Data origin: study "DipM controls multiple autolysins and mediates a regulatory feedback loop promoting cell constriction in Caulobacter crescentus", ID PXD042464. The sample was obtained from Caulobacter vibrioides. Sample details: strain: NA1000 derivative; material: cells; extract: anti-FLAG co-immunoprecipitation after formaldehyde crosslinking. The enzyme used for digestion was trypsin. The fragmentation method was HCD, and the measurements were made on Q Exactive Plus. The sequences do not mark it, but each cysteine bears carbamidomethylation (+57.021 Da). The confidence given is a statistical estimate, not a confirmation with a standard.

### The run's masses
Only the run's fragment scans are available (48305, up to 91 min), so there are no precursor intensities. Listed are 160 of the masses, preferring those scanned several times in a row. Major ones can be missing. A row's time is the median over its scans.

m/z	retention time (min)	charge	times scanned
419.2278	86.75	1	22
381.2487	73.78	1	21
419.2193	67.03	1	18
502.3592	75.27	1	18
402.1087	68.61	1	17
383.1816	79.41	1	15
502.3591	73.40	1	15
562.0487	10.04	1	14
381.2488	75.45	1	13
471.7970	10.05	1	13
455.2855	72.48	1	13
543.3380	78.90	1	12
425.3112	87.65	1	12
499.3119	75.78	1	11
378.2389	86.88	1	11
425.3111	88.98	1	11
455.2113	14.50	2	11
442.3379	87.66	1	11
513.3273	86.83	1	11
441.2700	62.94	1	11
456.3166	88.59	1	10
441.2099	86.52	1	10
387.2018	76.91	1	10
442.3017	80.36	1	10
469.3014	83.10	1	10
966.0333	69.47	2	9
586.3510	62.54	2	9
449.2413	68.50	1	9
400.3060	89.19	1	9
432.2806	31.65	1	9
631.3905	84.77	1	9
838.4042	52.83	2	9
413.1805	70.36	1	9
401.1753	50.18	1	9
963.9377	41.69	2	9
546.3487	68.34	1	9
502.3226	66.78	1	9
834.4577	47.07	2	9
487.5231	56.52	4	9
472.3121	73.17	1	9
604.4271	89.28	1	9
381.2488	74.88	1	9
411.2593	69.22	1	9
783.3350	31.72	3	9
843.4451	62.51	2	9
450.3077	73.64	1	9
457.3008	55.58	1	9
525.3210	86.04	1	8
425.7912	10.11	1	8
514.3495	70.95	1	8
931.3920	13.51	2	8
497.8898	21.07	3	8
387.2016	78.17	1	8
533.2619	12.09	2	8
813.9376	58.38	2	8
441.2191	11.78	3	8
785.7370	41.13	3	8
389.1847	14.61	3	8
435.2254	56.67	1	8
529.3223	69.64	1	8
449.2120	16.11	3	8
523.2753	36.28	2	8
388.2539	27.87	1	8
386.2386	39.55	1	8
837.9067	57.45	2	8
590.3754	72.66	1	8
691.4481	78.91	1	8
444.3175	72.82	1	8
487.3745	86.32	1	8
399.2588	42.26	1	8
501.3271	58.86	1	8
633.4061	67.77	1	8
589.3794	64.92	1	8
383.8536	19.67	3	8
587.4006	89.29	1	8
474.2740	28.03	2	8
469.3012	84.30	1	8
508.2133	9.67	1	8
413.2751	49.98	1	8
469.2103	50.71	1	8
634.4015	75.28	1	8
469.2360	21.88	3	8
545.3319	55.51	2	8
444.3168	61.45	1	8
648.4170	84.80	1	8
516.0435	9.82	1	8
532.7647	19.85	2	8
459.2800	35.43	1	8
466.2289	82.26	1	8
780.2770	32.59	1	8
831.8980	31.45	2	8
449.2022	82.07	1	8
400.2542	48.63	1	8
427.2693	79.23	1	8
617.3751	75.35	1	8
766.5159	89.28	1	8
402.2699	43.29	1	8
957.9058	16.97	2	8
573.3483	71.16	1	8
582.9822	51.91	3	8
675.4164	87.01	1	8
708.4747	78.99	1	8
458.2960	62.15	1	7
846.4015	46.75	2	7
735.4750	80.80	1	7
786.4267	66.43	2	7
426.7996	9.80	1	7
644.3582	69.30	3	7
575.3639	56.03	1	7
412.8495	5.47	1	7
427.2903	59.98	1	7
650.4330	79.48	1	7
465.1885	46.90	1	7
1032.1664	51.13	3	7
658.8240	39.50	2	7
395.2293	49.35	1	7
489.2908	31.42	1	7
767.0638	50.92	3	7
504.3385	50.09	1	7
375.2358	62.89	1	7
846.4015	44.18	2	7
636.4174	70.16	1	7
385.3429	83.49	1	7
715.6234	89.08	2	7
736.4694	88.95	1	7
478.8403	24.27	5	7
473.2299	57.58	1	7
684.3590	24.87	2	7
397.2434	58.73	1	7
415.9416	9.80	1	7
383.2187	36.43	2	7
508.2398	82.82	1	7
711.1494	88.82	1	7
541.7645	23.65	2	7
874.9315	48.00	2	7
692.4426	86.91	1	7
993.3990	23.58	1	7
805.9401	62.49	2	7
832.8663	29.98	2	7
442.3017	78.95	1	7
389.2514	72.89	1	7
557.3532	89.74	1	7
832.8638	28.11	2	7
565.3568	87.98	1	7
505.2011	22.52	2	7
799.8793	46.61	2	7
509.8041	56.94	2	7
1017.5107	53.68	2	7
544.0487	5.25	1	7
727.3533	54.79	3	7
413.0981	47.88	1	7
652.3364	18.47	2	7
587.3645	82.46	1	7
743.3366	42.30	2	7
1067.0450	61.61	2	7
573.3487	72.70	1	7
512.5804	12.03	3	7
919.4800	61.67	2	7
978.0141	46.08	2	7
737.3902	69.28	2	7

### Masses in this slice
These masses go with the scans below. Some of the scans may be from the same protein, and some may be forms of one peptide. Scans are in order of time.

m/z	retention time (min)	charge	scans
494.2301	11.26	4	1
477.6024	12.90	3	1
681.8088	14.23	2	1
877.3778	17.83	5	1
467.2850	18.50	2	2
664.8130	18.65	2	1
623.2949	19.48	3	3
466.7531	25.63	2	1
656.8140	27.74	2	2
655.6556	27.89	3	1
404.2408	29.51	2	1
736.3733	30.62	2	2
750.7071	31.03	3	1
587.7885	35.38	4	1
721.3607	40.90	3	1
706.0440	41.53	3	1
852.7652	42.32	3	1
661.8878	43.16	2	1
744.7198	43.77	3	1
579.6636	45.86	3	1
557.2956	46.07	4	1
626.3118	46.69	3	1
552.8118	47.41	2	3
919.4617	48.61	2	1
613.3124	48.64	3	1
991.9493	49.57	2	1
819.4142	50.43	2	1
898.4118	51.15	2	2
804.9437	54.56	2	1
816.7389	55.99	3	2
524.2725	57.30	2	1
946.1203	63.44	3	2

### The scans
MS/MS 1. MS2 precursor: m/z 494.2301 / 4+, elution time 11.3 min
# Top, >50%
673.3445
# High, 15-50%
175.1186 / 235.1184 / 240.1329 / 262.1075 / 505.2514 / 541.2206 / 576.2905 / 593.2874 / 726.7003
Peaks accounted for:
* 175.1186 = y1
* 262.1075 = b4-18(2+)
* 505.2514 = y4
* 541.2206 = b4
* 576.2905 = y5
* 673.3445 = y6
Top candidate: HCDKAIGM[Oxidation]DEKPAQAMR
Match confidence: very likely, 90%
Other candidates: -
Source protein: Phosphate acyltransferase (plsX, Q9A8I5)

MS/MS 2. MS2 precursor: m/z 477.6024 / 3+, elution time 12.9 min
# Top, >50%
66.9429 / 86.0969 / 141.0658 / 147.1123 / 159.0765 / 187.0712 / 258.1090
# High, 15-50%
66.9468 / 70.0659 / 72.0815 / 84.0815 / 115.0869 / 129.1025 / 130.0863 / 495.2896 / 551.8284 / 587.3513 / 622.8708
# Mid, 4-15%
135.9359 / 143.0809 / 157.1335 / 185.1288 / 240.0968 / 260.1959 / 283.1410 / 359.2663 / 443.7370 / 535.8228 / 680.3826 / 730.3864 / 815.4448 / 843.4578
Peaks accounted for:
* 72.0815 = V immonium
* 84.0815 = K-17 immonium
* 86.0969 = L/I immonium
* 115.0869 = int AA-28
* 129.1025 = y1-18
* 130.0863 = y1-17
* 143.0809 = int AA
* 147.1123 = y1
* 157.1335 = int AL-28
* 159.0765 = a2
* 185.1288 = int AL
* 187.0712 = b2
* 240.0968 = b3-18
* 258.1090 = b3
* 260.1959 = y2
* 359.2663 = y3
* 495.2896 = y9(2+)
* 551.8284 = y10(2+)
* 587.3513 = y11(2+)
* 622.8708 = y12(2+)
* 680.3826 = y13(2+)
Top candidate: ADAALSSGRKDVIK
Match confidence: near certain, 99%
Other candidates: -
Source protein: Small ribosomal subunit protein uS19 (rpsS, B8H4D8)

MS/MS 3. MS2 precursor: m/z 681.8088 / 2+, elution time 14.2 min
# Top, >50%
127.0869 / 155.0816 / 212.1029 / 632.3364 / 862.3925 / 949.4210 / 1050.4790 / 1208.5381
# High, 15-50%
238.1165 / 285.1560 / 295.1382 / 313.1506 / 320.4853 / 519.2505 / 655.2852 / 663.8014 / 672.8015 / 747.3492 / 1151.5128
Peaks accounted for:
* 127.0869 = a2
* 155.0816 = b2
* 212.1029 = b3
* 285.1560 = a4
* 295.1382 = b4-18
* 313.1506 = b4
* 519.2505 = y5
* 632.3364 = y6
* 672.8015 = parent-18(2+)
* 862.3925 = y8
* 949.4210 = y9
* 1050.4790 = y10
* 1151.5128 = y11
* 1208.5381 = y12
Top candidate: GPGTTSDDLGETGR
Match confidence: near certain, 99%
Other candidates: -
Source protein: L-lysine 6-oxidase (CCNA_00591, A0A0H3C436)

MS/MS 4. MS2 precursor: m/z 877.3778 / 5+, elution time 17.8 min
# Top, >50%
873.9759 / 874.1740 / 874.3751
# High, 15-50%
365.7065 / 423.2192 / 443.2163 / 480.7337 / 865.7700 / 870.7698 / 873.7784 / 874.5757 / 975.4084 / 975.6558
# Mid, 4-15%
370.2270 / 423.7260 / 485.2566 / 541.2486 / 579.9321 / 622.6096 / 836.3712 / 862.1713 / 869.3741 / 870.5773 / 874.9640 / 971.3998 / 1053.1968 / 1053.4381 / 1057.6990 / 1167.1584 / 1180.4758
Peaks accounted for: -
Top candidate: unknown

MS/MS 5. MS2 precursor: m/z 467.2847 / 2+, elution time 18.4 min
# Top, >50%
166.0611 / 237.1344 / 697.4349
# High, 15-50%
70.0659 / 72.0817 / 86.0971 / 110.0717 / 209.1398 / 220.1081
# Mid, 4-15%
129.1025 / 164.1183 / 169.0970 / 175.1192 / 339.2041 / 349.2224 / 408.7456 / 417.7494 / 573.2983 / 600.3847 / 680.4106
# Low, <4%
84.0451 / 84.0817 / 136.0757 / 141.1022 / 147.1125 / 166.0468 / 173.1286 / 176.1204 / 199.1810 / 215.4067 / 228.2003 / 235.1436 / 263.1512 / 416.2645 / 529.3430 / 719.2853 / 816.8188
Peaks accounted for:
* 70.0659 = P immonium
* 72.0817 = V immonium
* 86.0971 = L/I immonium
* 110.0717 = H immonium
* 141.1022 = int PA-28
* 169.0970 = int PA
* 175.1192 = y1
* 176.1204 = y1 iso1
* 209.1398 = a2
* 237.1344 = b2
* 339.2041 = int PAIG
* 349.2224 = y7(2+)
* 416.2645 = y4
* 417.7494 = y8(2+)
* 529.3430 = y5
* 600.3847 = y6
* 680.4106 = y7-17
* 697.4349 = y7
Top candidate: VHPAIGIAR
Match confidence: near certain, 99%
Other candidates: -
Source protein: L-lysine 6-oxidase (CCNA_00591, A0A0H3C436)

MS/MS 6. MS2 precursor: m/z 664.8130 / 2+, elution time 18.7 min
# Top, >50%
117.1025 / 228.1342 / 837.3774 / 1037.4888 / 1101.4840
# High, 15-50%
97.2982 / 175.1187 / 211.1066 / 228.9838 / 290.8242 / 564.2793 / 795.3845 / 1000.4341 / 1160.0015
Peaks accounted for:
* 175.1187 = y1
* 211.1066 = b2-17
* 228.1342 = b2
* 564.2793 = y4
* 837.3774 = y7
* 1000.4341 = y8
* 1037.4888 = y9-64
* 1101.4840 = y9
Top candidate: VQTYSADEM[Oxidation]IR
Match confidence: near certain, 99%
Other candidates: -
Source protein: Cell envelope integrity protein EipA (eipA, A0A0H3C6G3)

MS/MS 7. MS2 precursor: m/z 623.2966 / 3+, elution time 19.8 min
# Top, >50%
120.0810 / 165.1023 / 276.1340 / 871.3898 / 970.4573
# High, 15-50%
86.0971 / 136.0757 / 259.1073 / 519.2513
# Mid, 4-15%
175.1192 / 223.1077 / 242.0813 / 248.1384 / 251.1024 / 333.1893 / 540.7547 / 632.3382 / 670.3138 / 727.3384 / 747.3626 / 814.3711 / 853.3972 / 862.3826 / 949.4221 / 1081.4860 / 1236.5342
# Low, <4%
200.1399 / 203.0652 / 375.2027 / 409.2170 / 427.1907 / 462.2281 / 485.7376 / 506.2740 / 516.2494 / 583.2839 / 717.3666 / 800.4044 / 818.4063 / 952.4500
Compared with scan 3, this peptide measures about 505.26 Da heavier. Shared peaks include scan 3's y5, y6, y8 and y9. Moved by the same mass: that scan's b3 to 717.3666 (b7 here), b4 to 818.4063 (b8 here).
Peaks accounted for:
* 86.0971 = L/I immonium
* 136.0757 = Y immonium
* 175.1192 = y1
* 223.1077 = a2
* 251.1024 = b2
* 333.1893 = y3
* 462.2281 = y4
* 506.2740 = b4
* 519.2513 = y5
* 632.3382 = y6
* 717.3666 = b7
* 747.3626 = y7
* 800.4044 = b8-18
* 818.4063 = b8
* 862.3826 = y8
* 949.4221 = y9
* 1236.5342 = b12
Top candidate: YSVRGPGTTSDDLGETGR
Match confidence: near certain, 99%
Other candidates: -
Source protein: L-lysine 6-oxidase (CCNA_00591, A0A0H3C436)

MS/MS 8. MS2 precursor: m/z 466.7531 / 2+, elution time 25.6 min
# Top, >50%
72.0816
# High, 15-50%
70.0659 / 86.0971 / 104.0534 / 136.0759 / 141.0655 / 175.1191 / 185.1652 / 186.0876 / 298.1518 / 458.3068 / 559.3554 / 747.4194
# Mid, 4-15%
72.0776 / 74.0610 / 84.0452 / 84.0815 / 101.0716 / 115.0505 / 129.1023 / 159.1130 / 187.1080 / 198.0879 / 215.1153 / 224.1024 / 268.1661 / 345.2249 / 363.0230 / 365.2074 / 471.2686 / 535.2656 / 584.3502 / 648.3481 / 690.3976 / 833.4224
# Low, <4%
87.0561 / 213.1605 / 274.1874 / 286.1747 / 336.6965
Peaks accounted for:
* 72.0816 = V immonium
* 74.0610 = T immonium
* 86.0971 = L/I immonium
* 87.0561 = a2
* 104.0534 = M immonium
* 115.0505 = b2
* 175.1191 = y1
* 186.0876 = b3
* 268.1661 = int TLA-18
* 274.1874 = y2
* 286.1747 = int TLA
* 336.6965 = y6-18(2+)
* 345.2249 = y3
* 365.2074 = y7-18(2+)
* 458.3068 = y4
* 559.3554 = y5
* 690.3976 = y6
* 747.4194 = y7
Top candidate: GGAGMTLAVR
Match confidence: near certain, 99%
Other candidates: -
Source protein: Bifunctional protein HldE (hldE, Q9A2C5)

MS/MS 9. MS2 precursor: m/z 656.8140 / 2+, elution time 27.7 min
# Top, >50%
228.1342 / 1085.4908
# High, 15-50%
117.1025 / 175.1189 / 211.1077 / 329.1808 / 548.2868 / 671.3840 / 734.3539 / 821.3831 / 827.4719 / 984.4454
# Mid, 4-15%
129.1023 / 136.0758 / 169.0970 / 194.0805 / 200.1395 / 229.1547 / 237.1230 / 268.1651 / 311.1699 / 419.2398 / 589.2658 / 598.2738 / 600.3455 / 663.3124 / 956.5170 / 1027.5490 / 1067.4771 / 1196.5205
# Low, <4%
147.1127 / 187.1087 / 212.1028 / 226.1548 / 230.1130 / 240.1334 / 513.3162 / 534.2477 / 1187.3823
Relative to scan 6, the neutral mass is about 16.00 Da lighter. Shared peaks include that scan's b2 and y1. Shifted by that mass: scan 6's y4 to 548.2868, y7 to 821.3831, y8 to 984.4454, y9 to 1085.4908.
Peaks accounted for:
* 136.0758 = Y immonium
* 175.1189 = y1
* 200.1395 = a2
* 211.1077 = b2-17
* 212.1028 = int QT-18
* 228.1342 = b2
* 230.1130 = int QT
* 311.1699 = b3-18
* 329.1808 = b3
* 419.2398 = y3
* 534.2477 = y9-18(2+)
* 548.2868 = y4
* 598.2738 = y10-18(2+)
* 663.3124 = y5
* 734.3539 = y6
* 821.3831 = y7
* 984.4454 = y8
* 1067.4771 = y9-18
* 1085.4908 = y9
* 1196.5205 = y10-17
Top candidate: VQTYSADEMIR
Match confidence: near certain, 99%
Other candidates: -
Source protein: Cell envelope integrity protein EipA (eipA, A0A0H3C6G3)

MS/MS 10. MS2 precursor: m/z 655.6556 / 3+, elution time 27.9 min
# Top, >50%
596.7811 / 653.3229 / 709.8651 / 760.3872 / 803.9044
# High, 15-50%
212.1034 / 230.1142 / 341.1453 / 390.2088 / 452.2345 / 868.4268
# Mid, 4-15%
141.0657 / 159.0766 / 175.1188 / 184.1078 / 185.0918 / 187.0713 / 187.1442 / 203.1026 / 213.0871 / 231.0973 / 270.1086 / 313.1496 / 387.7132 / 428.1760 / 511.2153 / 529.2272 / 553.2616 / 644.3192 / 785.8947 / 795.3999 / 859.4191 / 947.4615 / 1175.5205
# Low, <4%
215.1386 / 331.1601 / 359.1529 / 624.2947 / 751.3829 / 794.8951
Peaks accounted for:
* 141.0657 = int GT-18
* 159.0766 = int GT
* 175.1188 = y1
* 187.1442 = int TI-28
* 203.1026 = int TE-28
* 212.1034 = b3-18
* 213.0871 = int TE-18
* 215.1386 = int TI
* 230.1142 = b3
* 231.0973 = int TE
* 331.1601 = a4
* 341.1453 = b4-18
* 359.1529 = b4
* 387.7132 = y7(2+)
* 390.2088 = y4
* 428.1760 = b5-18
* 452.2345 = y8(2+)
* 529.2272 = b6-18
* 553.2616 = y10(2+)
* 596.7811 = y11(2+)
* 653.3229 = y12(2+)
* 709.8651 = y13(2+)
* 751.3829 = y14-18(2+)
* 760.3872 = y14(2+)
* 794.8951 = y15-18(2+)
* 795.3999 = y15-18(2+) iso1
* 803.9044 = y15(2+)
* 859.4191 = y16-18(2+)
* 868.4268 = y16(2+)
* 947.4615 = b10
* 1175.5205 = y11-17
Top candidate: AGTESTIISSDELRDSAGR
Match confidence: near certain, 99%
Other candidates: -
Source protein: L-lysine 6-oxidase (CCNA_00591, A0A0H3C436)

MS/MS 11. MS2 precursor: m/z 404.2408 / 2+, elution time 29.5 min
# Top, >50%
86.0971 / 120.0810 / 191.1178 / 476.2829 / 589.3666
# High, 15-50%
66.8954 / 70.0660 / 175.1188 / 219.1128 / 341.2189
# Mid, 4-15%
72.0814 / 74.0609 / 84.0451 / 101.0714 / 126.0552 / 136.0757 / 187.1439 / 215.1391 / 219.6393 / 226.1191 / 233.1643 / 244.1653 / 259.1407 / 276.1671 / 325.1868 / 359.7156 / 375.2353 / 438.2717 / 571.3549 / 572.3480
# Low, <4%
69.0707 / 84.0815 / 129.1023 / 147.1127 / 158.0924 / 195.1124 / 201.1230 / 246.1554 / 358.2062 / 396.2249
Peaks accounted for:
* 72.0814 = V immonium
* 74.0609 = T immonium
* 86.0971 = L/I immonium
* 120.0810 = F immonium
* 158.0924 = y1-17
* 175.1188 = y1
* 187.1439 = int LT-28
* 191.1178 = a2
* 201.1230 = int TV
* 215.1391 = int LT
* 219.1128 = b2
* 259.1407 = y2-17
* 276.1671 = y2
* 358.2062 = y3-17
* 359.7156 = y6-18(2+)
* 375.2353 = y3
* 476.2829 = y4
* 571.3549 = y5-18
* 589.3666 = y5
Top candidate: AFLTVTR
Match confidence: near certain, 99%
Other candidates: -
Source protein: L-lysine 6-oxidase (CCNA_00591, A0A0H3C436)

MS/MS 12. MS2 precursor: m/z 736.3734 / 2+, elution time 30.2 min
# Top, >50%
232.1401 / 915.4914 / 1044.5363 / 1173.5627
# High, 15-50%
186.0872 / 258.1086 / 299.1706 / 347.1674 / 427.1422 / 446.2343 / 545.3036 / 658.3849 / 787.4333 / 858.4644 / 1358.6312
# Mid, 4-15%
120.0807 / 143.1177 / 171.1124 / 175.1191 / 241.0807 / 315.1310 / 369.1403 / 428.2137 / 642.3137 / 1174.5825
Peaks accounted for:
* 143.1177 = a2
* 171.1124 = b2
* 175.1191 = y1
* 186.0872 = int GQ
* 232.1401 = y2
* 258.1086 = int QE
* 299.1706 = b3
* 315.1310 = int GQE
* 347.1674 = y3
* 428.2137 = b4
* 446.2343 = y4
* 545.3036 = y5
* 642.3137 = y12-18(2+)
* 658.3849 = y6
* 787.4333 = y7
* 858.4644 = y8
* 915.4914 = y9
* 1044.5363 = y10
* 1173.5627 = y11
Top candidate: IGQEEGAELVVDGR
Match confidence: near certain, 99%
Other candidates: -
Source protein: methylmalonate-semialdehyde dehydrogenase (CoA acylating) (CCNA_02357, A0A0H3CA89)

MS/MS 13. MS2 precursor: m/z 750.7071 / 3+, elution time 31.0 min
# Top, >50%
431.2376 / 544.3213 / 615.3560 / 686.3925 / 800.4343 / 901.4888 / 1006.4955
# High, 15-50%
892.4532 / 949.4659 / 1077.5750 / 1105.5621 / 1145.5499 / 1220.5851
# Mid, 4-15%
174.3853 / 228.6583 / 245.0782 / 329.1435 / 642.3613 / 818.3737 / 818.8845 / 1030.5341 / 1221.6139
Peaks accounted for:
* 245.0782 = int DE
* 329.1435 = int GGVD
* 431.2376 = y4
* 544.3213 = y5
* 615.3560 = y6
* 642.3613 = b6
* 686.3925 = y7
* 800.4343 = y8
* 818.3737 = b16(2+)
* 892.4532 = b8
* 901.4888 = y9
* 949.4659 = b9
* 1006.4955 = b10
* 1030.5341 = y10
* 1105.5621 = b11
* 1145.5499 = y11
* 1220.5851 = b12
Top candidate: ASLRVDSYGGVDETNAAIGQAR
Match confidence: near certain, 99%
Other candidates: -
Source protein: Corrinoid adenosyltransferase (CCNA_00766, A0A0H3C685)

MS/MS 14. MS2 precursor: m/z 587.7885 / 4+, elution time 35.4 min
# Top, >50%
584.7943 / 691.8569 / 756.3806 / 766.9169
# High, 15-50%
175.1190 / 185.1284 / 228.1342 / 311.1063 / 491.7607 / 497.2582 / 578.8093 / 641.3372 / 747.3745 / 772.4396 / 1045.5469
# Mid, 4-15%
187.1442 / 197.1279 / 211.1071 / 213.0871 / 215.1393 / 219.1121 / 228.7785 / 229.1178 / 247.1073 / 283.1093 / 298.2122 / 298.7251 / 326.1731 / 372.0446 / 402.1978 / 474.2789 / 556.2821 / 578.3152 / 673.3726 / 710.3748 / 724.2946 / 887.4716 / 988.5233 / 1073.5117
Peaks accounted for:
* 175.1190 = y1
* 187.1442 = int TL-28
* 197.1279 = int TL-18
* 215.1393 = int TL
* 228.1342 = int GGI
* 247.1073 = b2-64
* 283.1093 = a2
* 311.1063 = b2
* 491.7607 = y8(2+)
* 497.2582 = y4
* 556.2821 = y9(2+)
* 584.7943 = y10(2+)
* 641.3372 = y11(2+)
* 691.8569 = y12(2+)
* 724.2946 = b7
* 747.3745 = y13-18(2+)
* 756.3806 = y13(2+)
Top candidate: M[Oxidation]YTPTGGIETLGELRTDQHGR
Match confidence: near certain, 99%
Other candidates: -
Source protein: L-lysine 6-oxidase (CCNA_00591, A0A0H3C436)

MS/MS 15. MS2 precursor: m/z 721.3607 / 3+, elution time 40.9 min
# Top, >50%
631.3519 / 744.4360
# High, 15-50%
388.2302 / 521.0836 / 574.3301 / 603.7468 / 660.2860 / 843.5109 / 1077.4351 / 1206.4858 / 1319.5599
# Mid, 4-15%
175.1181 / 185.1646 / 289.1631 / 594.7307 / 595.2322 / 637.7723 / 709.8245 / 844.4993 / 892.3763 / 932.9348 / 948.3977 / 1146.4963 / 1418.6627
Peaks accounted for:
* 175.1181 = y1
* 289.1631 = y3
* 388.2302 = y4
* 574.3301 = y6
* 594.7307 = b10-18(2+)
* 595.2322 = b10-17(2+)
* 603.7468 = b10(2+)
* 631.3519 = y7
* 660.2860 = b11(2+)
* 709.8245 = b12(2+)
* 744.4360 = y8
* 843.5109 = y9
* 948.3977 = b8
* 1077.4351 = b9
* 1206.4858 = b10
* 1319.5599 = b11
Top candidate: ERYPCGQGEEIVIGSVVGGR
Match confidence: near certain, 99%
Other candidates: -
Source protein: L-lysine 6-oxidase (CCNA_00591, A0A0H3C436)

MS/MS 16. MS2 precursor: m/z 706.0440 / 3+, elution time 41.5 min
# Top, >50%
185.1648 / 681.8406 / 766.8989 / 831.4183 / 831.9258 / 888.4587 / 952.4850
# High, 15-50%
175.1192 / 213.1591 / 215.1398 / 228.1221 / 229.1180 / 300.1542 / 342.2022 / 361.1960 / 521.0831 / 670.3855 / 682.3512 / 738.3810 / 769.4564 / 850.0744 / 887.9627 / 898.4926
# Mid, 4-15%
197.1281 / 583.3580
Peaks accounted for:
* 175.1192 = y1
* 185.1648 = a2
* 213.1591 = b2
* 229.1180 = int VE
* 300.1542 = int LEG
* 342.2022 = b3
* 681.8406 = y13(2+)
* 738.3810 = y14(2+)
* 766.8989 = y15(2+)
* 831.4183 = y16(2+)
* 831.9258 = y16(2+) iso1
* 887.9627 = y17(2+)
* 952.4850 = y18(2+)
Top candidate: LVELEGLGGRYPSQLSGGQR
Match confidence: very likely, 90%
Other candidates: -
Source protein: Sulfate/thiosulfate import ATP-binding protein CysA (cysA, Q9A7X1)

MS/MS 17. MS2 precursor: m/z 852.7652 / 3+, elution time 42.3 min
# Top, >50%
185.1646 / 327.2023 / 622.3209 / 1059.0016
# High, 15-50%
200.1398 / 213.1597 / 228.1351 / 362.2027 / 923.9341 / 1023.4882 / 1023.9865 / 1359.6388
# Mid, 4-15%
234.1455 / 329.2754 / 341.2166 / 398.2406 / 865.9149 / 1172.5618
Peaks accounted for:
* 185.1646 = a2
* 200.1398 = int IN-28
* 213.1597 = b2
* 228.1351 = int IN
* 234.1455 = y2
* 327.2023 = b3
* 341.2166 = int INI
* 362.2027 = y4
* 622.3209 = y6
* 865.9149 = y16(2+)
* 1023.4882 = y19(2+)
* 1023.9865 = y19(2+) iso1
* 1059.0016 = y20(2+)
* 1172.5618 = y22(2+)
* 1359.6388 = y12
Top candidate: VINIASIDGQSVTKDETYPYGASK
Match confidence: very likely, 90%
Other candidates: -
Source protein: D-xylose 1-dehydrogenase (CCNA_01642, A0A0H3C8G0)

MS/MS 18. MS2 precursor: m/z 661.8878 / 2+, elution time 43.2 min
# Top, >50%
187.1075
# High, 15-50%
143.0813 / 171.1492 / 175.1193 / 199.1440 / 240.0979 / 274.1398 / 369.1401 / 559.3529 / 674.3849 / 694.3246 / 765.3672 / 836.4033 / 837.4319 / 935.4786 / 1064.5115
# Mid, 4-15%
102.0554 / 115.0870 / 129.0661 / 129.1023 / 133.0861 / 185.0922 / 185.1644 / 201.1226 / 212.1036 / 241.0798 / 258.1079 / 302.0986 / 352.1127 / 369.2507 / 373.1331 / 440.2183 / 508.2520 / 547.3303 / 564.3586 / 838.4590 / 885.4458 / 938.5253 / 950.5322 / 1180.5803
Peaks accounted for:
* 102.0554 = E immonium
* 171.1492 = a2
* 187.1075 = y2
* 199.1440 = b2
* 274.1398 = y3
* 369.2507 = b4
* 837.4319 = y8-18
Top candidate: VVLGVKNPLESPA
Match confidence: very likely, 90%
Other candidates: -
Source protein: Release factor glutamine methyltransferase (prmC, Q9A9T7)
Probable second peptide in the scan: AADDLYDGITLR (2+), giving b2 143.0813, y1 175.1193, b3 258.1079, b4 373.1331, y5 559.3529, y6 674.3849, y8 950.5322, y10 1180.5803

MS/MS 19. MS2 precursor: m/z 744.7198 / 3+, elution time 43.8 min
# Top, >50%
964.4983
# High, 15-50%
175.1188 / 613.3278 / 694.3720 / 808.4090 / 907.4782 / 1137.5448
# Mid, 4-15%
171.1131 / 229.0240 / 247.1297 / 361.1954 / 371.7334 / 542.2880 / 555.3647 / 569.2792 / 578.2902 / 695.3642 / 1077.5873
Peaks accounted for:
* 171.1131 = b2
* 175.1188 = y1
* 361.1954 = y2
* 542.2880 = b6
* 569.2792 = b13-18(2+)
* 578.2902 = b13(2+)
* 613.3278 = b7
* 694.3720 = y5
* 808.4090 = y6
* 907.4782 = y7
* 964.4983 = y8
* 1077.5873 = y9
* 1137.5448 = b13-18
Top candidate: LGGGEKAPATEGSIGVNGYLWR
Match confidence: very likely, 90%
Other candidates: -
Source protein: DUF3576 domain-containing protein (CCNA_03864, A0A0H3CEJ8)

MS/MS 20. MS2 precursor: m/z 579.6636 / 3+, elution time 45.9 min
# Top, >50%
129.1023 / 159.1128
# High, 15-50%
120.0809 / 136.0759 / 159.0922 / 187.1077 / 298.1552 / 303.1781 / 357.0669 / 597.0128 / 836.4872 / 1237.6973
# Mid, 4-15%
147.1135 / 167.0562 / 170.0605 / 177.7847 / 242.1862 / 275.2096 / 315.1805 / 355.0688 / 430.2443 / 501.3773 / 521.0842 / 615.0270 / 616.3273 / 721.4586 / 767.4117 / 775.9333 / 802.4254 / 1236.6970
Peaks accounted for:
* 120.0809 = F immonium
* 129.1023 = y1-18
* 136.0759 = Y immonium
* 147.1135 = y1
* 159.0922 = W immonium
* 159.1128 = a2
* 187.1077 = b2
* 242.1862 = int LK
* 275.2096 = y2
* 315.1805 = int WK
* 430.2443 = int KGPF
* 501.3773 = y4
* 721.4586 = y6
* 775.9333 = y13(2+)
* 802.4254 = b7
* 836.4872 = y7
* 1236.6970 = y11
Top candidate: SVWKGPFVDGYLLKK
Match confidence: near certain, 99%
Other candidates: -
Source protein: Small ribosomal subunit protein uS19 (rpsS, B8H4D8)

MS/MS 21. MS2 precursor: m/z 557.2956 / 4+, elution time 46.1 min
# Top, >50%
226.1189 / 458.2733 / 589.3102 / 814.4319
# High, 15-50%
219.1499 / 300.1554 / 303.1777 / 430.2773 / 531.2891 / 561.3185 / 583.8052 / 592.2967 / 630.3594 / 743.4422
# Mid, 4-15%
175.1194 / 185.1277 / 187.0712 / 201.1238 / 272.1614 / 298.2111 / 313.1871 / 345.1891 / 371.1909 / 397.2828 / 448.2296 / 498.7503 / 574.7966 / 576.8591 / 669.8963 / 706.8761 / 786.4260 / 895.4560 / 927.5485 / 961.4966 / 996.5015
Peaks accounted for:
* 226.1189 = int PQ
* 272.1614 = int GLT
* 345.1891 = b3
* 430.2773 = a4
* 448.2296 = y8(2+)
* 458.2733 = b4
* 498.7503 = y9(2+)
* 561.3185 = a5
* 574.7966 = y11-18(2+)
* 583.8052 = y11(2+)
* 589.3102 = b5
* 592.2967 = y5
* 706.8761 = y13(2+)
* 786.4260 = a7
* 814.4319 = b7
* 895.4560 = y8
* 961.4966 = b8
* 996.5015 = y9
Top candidate: RSTIMPQFVGLTFGVHNGHK
Match confidence: very likely, 90%
Other candidates: -
Source protein: Small ribosomal subunit protein uS19 (rpsS, B8H4D8)
Probable second peptide in the scan: GELALVLDGAR (2+), giving y1 175.1194, b2 187.0712, b3 300.1554, y3 303.1777, b4 371.1909, y5 531.2891, y6 630.3594, y7 743.4422

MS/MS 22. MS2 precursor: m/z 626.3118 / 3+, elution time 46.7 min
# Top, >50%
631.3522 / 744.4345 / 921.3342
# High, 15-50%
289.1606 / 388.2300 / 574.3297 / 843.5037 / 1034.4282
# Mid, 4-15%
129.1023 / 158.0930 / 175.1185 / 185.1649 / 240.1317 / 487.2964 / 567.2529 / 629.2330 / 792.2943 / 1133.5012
Relative to scan 15, the neutral mass is about 285.15 Da lighter. Shared peaks include that scan's y1, y3, y4, y6, y7, y8 and y9. Shifted by that mass: that scan's b9 to 792.2943 (b7 here), b10 to 921.3342 (b8 here), b11 to 1034.4282 (b9 here).
Peaks accounted for:
* 158.0930 = y1-17
* 175.1185 = y1
* 289.1606 = y3
* 388.2300 = y4
* 487.2964 = y5
* 574.3297 = y6
* 629.2330 = int PCGQGE
* 631.3522 = y7
* 744.4345 = y8
* 792.2943 = b7
* 843.5037 = y9
* 921.3342 = b8
* 1034.4282 = b9
* 1133.5012 = b10
Top candidate: YPCGQGEEIVIGSVVGGR
Match confidence: near certain, 99%
Other candidates: -
Source protein: L-lysine 6-oxidase (CCNA_00591, A0A0H3C436)

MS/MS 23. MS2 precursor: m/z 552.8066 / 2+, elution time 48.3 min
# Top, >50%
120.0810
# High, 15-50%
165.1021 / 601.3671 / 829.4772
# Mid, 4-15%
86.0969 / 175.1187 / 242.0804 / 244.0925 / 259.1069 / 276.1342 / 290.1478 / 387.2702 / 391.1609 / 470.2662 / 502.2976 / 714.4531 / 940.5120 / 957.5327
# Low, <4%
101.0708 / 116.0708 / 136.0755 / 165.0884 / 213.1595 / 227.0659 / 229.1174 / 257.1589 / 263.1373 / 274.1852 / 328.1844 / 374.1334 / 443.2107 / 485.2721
Peaks accounted for:
* 86.0969 = L/I immonium
* 101.0708 = Q immonium
* 120.0810 = F immonium
* 175.1187 = y1
* 213.1595 = int LV
* 229.1174 = int DL
* 244.0925 = int QD
* 257.1589 = y2-17
* 259.1069 = b2-17
* 274.1852 = y2
* 276.1342 = b2
* 328.1844 = int DLV
* 374.1334 = b3-17
* 387.2702 = y3
* 391.1609 = b3
* 443.2107 = int DLVD
* 470.2662 = y8-18(2+)
* 485.2721 = y4-17
* 502.2976 = y4
* 601.3671 = y5
* 714.4531 = y6
* 829.4772 = y7
* 940.5120 = y8-17
* 957.5327 = y8
Top candidate: FQDLVDIVR
Match confidence: near certain, 99%
Other candidates: -
Source protein: L-lysine 6-oxidase (CCNA_00591, A0A0H3C436)

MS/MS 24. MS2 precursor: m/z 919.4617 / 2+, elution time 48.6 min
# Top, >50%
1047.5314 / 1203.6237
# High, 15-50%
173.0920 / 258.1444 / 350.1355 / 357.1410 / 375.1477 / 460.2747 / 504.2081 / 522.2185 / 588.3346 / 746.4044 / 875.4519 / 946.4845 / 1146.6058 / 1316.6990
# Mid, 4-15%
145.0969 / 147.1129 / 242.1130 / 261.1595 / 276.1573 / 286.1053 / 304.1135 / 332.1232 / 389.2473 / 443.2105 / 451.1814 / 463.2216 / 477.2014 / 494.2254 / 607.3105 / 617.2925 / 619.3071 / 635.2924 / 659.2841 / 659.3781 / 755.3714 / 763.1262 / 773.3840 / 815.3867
Peaks accounted for:
* 145.0969 = a2
* 147.1129 = y1
* 173.0920 = b2
* 242.1130 = b3-18
* 258.1444 = y2-18
* 261.1595 = int FL
* 276.1573 = y2
* 286.1053 = int TSD-18
* 304.1135 = int TSD
* 332.1232 = int SDF-18
* 350.1355 = int SDF
* 357.1410 = b4-18
* 375.1477 = b4
* 451.1814 = int TSDF
* 460.2747 = y4
* 463.2216 = int SDFL
* 494.2254 = a5
* 504.2081 = b5-18
* 522.2185 = b5
* 588.3346 = y6
* 607.3105 = a6
* 617.2925 = b6-18
* 635.2924 = b6
* 659.3781 = y7
* 746.4044 = y8
* 773.3840 = b8-18
* 875.4519 = y9
* 946.4845 = y10
* 1047.5314 = y11
* 1146.6058 = y12
* 1203.6237 = y13
* 1316.6990 = y14
Top candidate: ATSDFLGVTAESAGAAIEK
Match confidence: near certain, 99%
Other candidates: -
Source protein: Cell envelope integrity protein EipA (eipA, A0A0H3C6G3)

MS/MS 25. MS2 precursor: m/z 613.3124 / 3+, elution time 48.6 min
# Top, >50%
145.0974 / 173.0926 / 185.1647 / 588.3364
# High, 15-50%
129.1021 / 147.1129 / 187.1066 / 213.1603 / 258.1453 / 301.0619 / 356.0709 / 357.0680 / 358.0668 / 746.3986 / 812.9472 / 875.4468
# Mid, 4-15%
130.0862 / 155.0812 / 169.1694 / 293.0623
The same neutral mass as scan 24, at another charge and at about the same time. Shared peaks include scan 24's b2, y1, y6, y8 and y9.
Peaks accounted for:
* 129.1021 = y1-18
* 130.0862 = y1-17
* 145.0974 = a2
* 147.1129 = y1
* 155.0812 = b2-18
* 173.0926 = b2
* 258.1453 = y2-18
* 588.3364 = y6
* 746.3986 = y8
* 875.4468 = y9
Top candidate: ATSDFLGVTAESAGAAIEK
Match confidence: very likely, 90%
Other candidates: -
Source protein: Cell envelope integrity protein EipA (eipA, A0A0H3C6G3)

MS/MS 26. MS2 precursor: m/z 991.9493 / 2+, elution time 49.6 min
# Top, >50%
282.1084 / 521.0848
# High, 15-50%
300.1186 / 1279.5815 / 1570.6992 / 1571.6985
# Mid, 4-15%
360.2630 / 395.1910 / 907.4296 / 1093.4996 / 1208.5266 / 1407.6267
Peaks accounted for:
* 282.1084 = b3-18
* 300.1186 = b3
* 395.1910 = b4-18
* 907.4296 = y9
* 1093.4996 = y10
* 1208.5266 = y11
* 1279.5815 = y12
* 1407.6267 = y13
* 1570.6992 = y14
* 1571.6985 = y14 iso1
Top candidate: DPSIYQADWETSGGGPFR
Match confidence: very likely, 90%
Other candidates: -
Source protein: L-lysine 6-oxidase (CCNA_00591, A0A0H3C436)

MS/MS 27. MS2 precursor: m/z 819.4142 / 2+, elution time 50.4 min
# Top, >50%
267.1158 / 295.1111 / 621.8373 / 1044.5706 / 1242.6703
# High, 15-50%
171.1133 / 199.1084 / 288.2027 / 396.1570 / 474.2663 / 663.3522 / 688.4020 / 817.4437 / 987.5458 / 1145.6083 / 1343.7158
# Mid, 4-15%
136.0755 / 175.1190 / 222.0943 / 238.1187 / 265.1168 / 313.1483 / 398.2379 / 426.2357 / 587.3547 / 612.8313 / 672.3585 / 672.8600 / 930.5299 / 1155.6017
Peaks accounted for:
* 136.0755 = Y immonium
* 171.1133 = int GI
* 175.1190 = y1
* 199.1084 = int TP
* 265.1168 = int YT
* 267.1158 = a2
* 288.2027 = y2
* 295.1111 = b2
* 313.1483 = int PTGG
* 396.1570 = b3
* 426.2357 = int PTGGI
* 474.2663 = y4
* 587.3547 = y5
* 612.8313 = y12-18(2+)
* 621.8373 = y12(2+)
* 663.3522 = y13-18(2+)
* 672.3585 = y13(2+)
* 672.8600 = y13(2+) iso1
* 688.4020 = y6
* 817.4437 = y7
* 930.5299 = y8
* 987.5458 = y9
* 1044.5706 = y10
* 1145.6083 = y11
* 1242.6703 = y12
* 1343.7158 = y13
Top candidate: MYTPTGGIETLGELR
Match confidence: near certain, 99%
Other candidates: -
Source protein: L-lysine 6-oxidase (CCNA_00591, A0A0H3C436)

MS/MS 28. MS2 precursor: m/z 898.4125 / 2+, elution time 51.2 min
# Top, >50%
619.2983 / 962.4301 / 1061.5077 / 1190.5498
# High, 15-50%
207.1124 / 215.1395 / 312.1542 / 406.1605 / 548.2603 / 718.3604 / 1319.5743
Peaks accounted for:
* 215.1395 = a2
* 312.1542 = b3-18
* 406.1605 = int FEE
* 548.2603 = y5
* 619.2983 = y6
* 718.3604 = y7
* 962.4301 = y9
* 1061.5077 = y10
* 1190.5498 = y11
* 1319.5743 = y12
Top candidate: ELSFEEVDEVAGANMR
Match confidence: very likely, 90%
Other candidates: -
Source protein: Killing protein CdzC (cdzC, A0A0H3IXM9)

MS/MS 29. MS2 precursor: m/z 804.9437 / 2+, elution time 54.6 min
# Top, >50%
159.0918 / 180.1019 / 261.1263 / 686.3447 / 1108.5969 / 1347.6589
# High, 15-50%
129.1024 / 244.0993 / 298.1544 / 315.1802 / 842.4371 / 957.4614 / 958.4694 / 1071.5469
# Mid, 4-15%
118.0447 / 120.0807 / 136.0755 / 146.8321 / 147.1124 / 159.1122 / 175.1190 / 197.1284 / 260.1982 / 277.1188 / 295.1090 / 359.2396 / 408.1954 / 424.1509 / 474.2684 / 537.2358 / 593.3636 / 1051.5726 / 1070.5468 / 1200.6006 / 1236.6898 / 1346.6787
Compared with scan 20, this peptide measures about 128.10 Da lighter. Shared peaks include scan 20's y1. Shifted by that mass: scan 20's y6 to 593.3636 (y5 here), y11 to 1108.5969 (y10 here).
Peaks accounted for:
* 120.0807 = F immonium
* 129.1024 = y1-18
* 136.0755 = Y immonium
* 147.1124 = y1
* 159.0918 = W immonium
* 159.1122 = a2
* 260.1982 = y2
* 593.3636 = y5
* 1051.5726 = y9
* 1108.5969 = y10
* 1236.6898 = y11
Top candidate: SVWKGPFVDGYLLK
Match confidence: very likely, 90%
Other candidates: -
Source protein: Small ribosomal subunit protein uS19 (rpsS, B8H4D8)
Probable second peptide in the scan: IM[Oxidation]FEIDGVPDDIAR (2+), giving y1 175.1190, b2 261.1263, y3 359.2396, b3 408.1954, y4 474.2684, b4 537.2358, y6 686.3447, y8 842.4371, y9 957.4614, y10 1070.5468

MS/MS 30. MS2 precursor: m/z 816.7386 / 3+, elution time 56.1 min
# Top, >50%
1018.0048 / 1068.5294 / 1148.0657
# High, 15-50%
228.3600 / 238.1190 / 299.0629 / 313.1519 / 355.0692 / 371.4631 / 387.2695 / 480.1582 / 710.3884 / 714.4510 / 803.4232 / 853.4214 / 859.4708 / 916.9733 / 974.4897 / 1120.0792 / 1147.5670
Peaks accounted for:
* 313.1519 = b4
* 387.2695 = y3
* 714.4510 = y6
* 859.4708 = y15(2+)
* 916.9733 = y16(2+)
* 974.4897 = y17(2+)
* 1018.0048 = y18(2+)
* 1068.5294 = y19(2+)
* 1147.5670 = y21(2+)
Top candidate: GPGTTSDDLGETGRFQDLVDIVR
Match confidence: very likely, 90%
Other candidates: -
Source protein: L-lysine 6-oxidase (CCNA_00591, A0A0H3C436)

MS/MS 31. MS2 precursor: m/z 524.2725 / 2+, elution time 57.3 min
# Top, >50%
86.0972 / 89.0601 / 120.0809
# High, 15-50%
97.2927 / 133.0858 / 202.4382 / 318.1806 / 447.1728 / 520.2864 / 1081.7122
Peaks accounted for:
* 86.0972 = L/I immonium
* 120.0809 = F immonium
* 318.1806 = b3
* 447.1728 = y4
Top candidate: GLFLVAPSED
Match confidence: toss-up, 60%
Other candidates: none of these (toss-up, 40%)
Source protein: PaaI-family thioesterase (CCNA_03761, A0A0H3CFV5), if the peptide is right

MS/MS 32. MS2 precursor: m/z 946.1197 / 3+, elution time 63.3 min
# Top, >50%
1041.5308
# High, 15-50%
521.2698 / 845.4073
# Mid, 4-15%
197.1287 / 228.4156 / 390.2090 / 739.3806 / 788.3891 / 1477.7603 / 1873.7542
Peaks accounted for:
* 197.1287 = int PV
* 390.2090 = y4
* 521.2698 = y11(2+)
* 788.3891 = y8
* 845.4073 = y9
* 1041.5308 = y11
Top candidate: VGNSEEFYLGPETMAGLPVGPSVDTGGR
Match confidence: toss-up, 60%
Other candidates: none of these (toss-up, 40%)
Source protein: L-lysine 6-oxidase (CCNA_00591, A0A0H3C436), if the peptide is right

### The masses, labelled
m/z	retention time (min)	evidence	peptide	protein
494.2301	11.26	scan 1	HCDKAIGM[Oxidation]DEKPAQAMR	plsX
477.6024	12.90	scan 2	ADAALSSGRKDVIK	rpsS
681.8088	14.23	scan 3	GPGTTSDDLGETGR	L-lysine 6-oxidase (A0A0H3C436)
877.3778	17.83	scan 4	unknown	-
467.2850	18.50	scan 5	VHPAIGIAR	L-lysine 6-oxidase (A0A0H3C436)
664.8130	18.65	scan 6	VQTYSADEM[Oxidation]IR	eipA
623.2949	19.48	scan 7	YSVRGPGTTSDDLGETGR	L-lysine 6-oxidase (A0A0H3C436)
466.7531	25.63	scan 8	GGAGMTLAVR	hldE
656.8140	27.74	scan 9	VQTYSADEMIR	eipA
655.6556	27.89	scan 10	AGTESTIISSDELRDSAGR	L-lysine 6-oxidase (A0A0H3C436)
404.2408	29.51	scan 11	AFLTVTR	L-lysine 6-oxidase (A0A0H3C436)
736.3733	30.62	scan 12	IGQEEGAELVVDGR	methylmalonate-semialdehyde dehydrogenase (CoA acylating) (A0A0H3CA89)
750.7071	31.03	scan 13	ASLRVDSYGGVDETNAAIGQAR	Corrinoid adenosyltransferase (A0A0H3C685)
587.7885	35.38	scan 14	M[Oxidation]YTPTGGIETLGELRTDQHGR	L-lysine 6-oxidase (A0A0H3C436)
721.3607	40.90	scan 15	ERYPCGQGEEIVIGSVVGGR	L-lysine 6-oxidase (A0A0H3C436)
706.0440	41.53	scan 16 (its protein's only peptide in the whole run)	LVELEGLGGRYPSQLSGGQR	cysA (rests on one peptide)
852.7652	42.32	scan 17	VINIASIDGQSVTKDETYPYGASK	D-xylose 1-dehydrogenase (A0A0H3C8G0)
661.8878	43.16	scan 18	VVLGVKNPLESPA	prmC
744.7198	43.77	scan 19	LGGGEKAPATEGSIGVNGYLWR	DUF3576 domain-containing protein (A0A0H3CEJ8)
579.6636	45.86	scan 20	SVWKGPFVDGYLLKK	rpsS
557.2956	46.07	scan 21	RSTIMPQFVGLTFGVHNGHK	rpsS
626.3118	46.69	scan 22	YPCGQGEEIVIGSVVGGR	L-lysine 6-oxidase (A0A0H3C436)
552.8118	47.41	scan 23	FQDLVDIVR	L-lysine 6-oxidase (A0A0H3C436)
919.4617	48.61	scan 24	ATSDFLGVTAESAGAAIEK	eipA
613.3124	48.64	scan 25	ATSDFLGVTAESAGAAIEK	eipA
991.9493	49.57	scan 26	DPSIYQADWETSGGGPFR	L-lysine 6-oxidase (A0A0H3C436)
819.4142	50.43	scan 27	MYTPTGGIETLGELR	L-lysine 6-oxidase (A0A0H3C436)
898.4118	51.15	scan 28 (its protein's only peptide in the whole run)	ELSFEEVDEVAGANMR	cdzC (rests on one peptide)
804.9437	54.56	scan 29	SVWKGPFVDGYLLK	rpsS
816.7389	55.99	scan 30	GPGTTSDDLGETGRFQDLVDIVR	L-lysine 6-oxidase (A0A0H3C436)
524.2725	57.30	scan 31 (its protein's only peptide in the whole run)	GLFLVAPSED (uncertain)	PaaI-family thioesterase (A0A0H3CFV5), if the peptide is right (rests on one peptide)
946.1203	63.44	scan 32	VGNSEEFYLGPETMAGLPVGPSVDTGGR (uncertain)	L-lysine 6-oxidase (A0A0H3C436), if the peptide is right

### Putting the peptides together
- Scans 2, 20, 21 and 29: 4 peptides of Small ribosomal subunit protein uS19 (rpsS, B8H4D8). These scans cover residues 4-32 and 37-56 of its 92 residues.
- Scans 3, 5, 7, 10, 11, 14, 15, 22, 23, 26, 27 and 30: 12 peptides of L-lysine 6-oxidase (CCNA_00591, A0A0H3C436). These scans cover residues 8-16, 54-72, 93-112, 222-242, 436-442, 495-512 and 612-638 of its 687 residues. Scan 32 may belong here too.
- Scans 6, 9, 24 and 25: 2 peptides of Cell envelope integrity protein EipA (eipA, A0A0H3C6G3). These scans cover residues 78-107 of its 238 residues.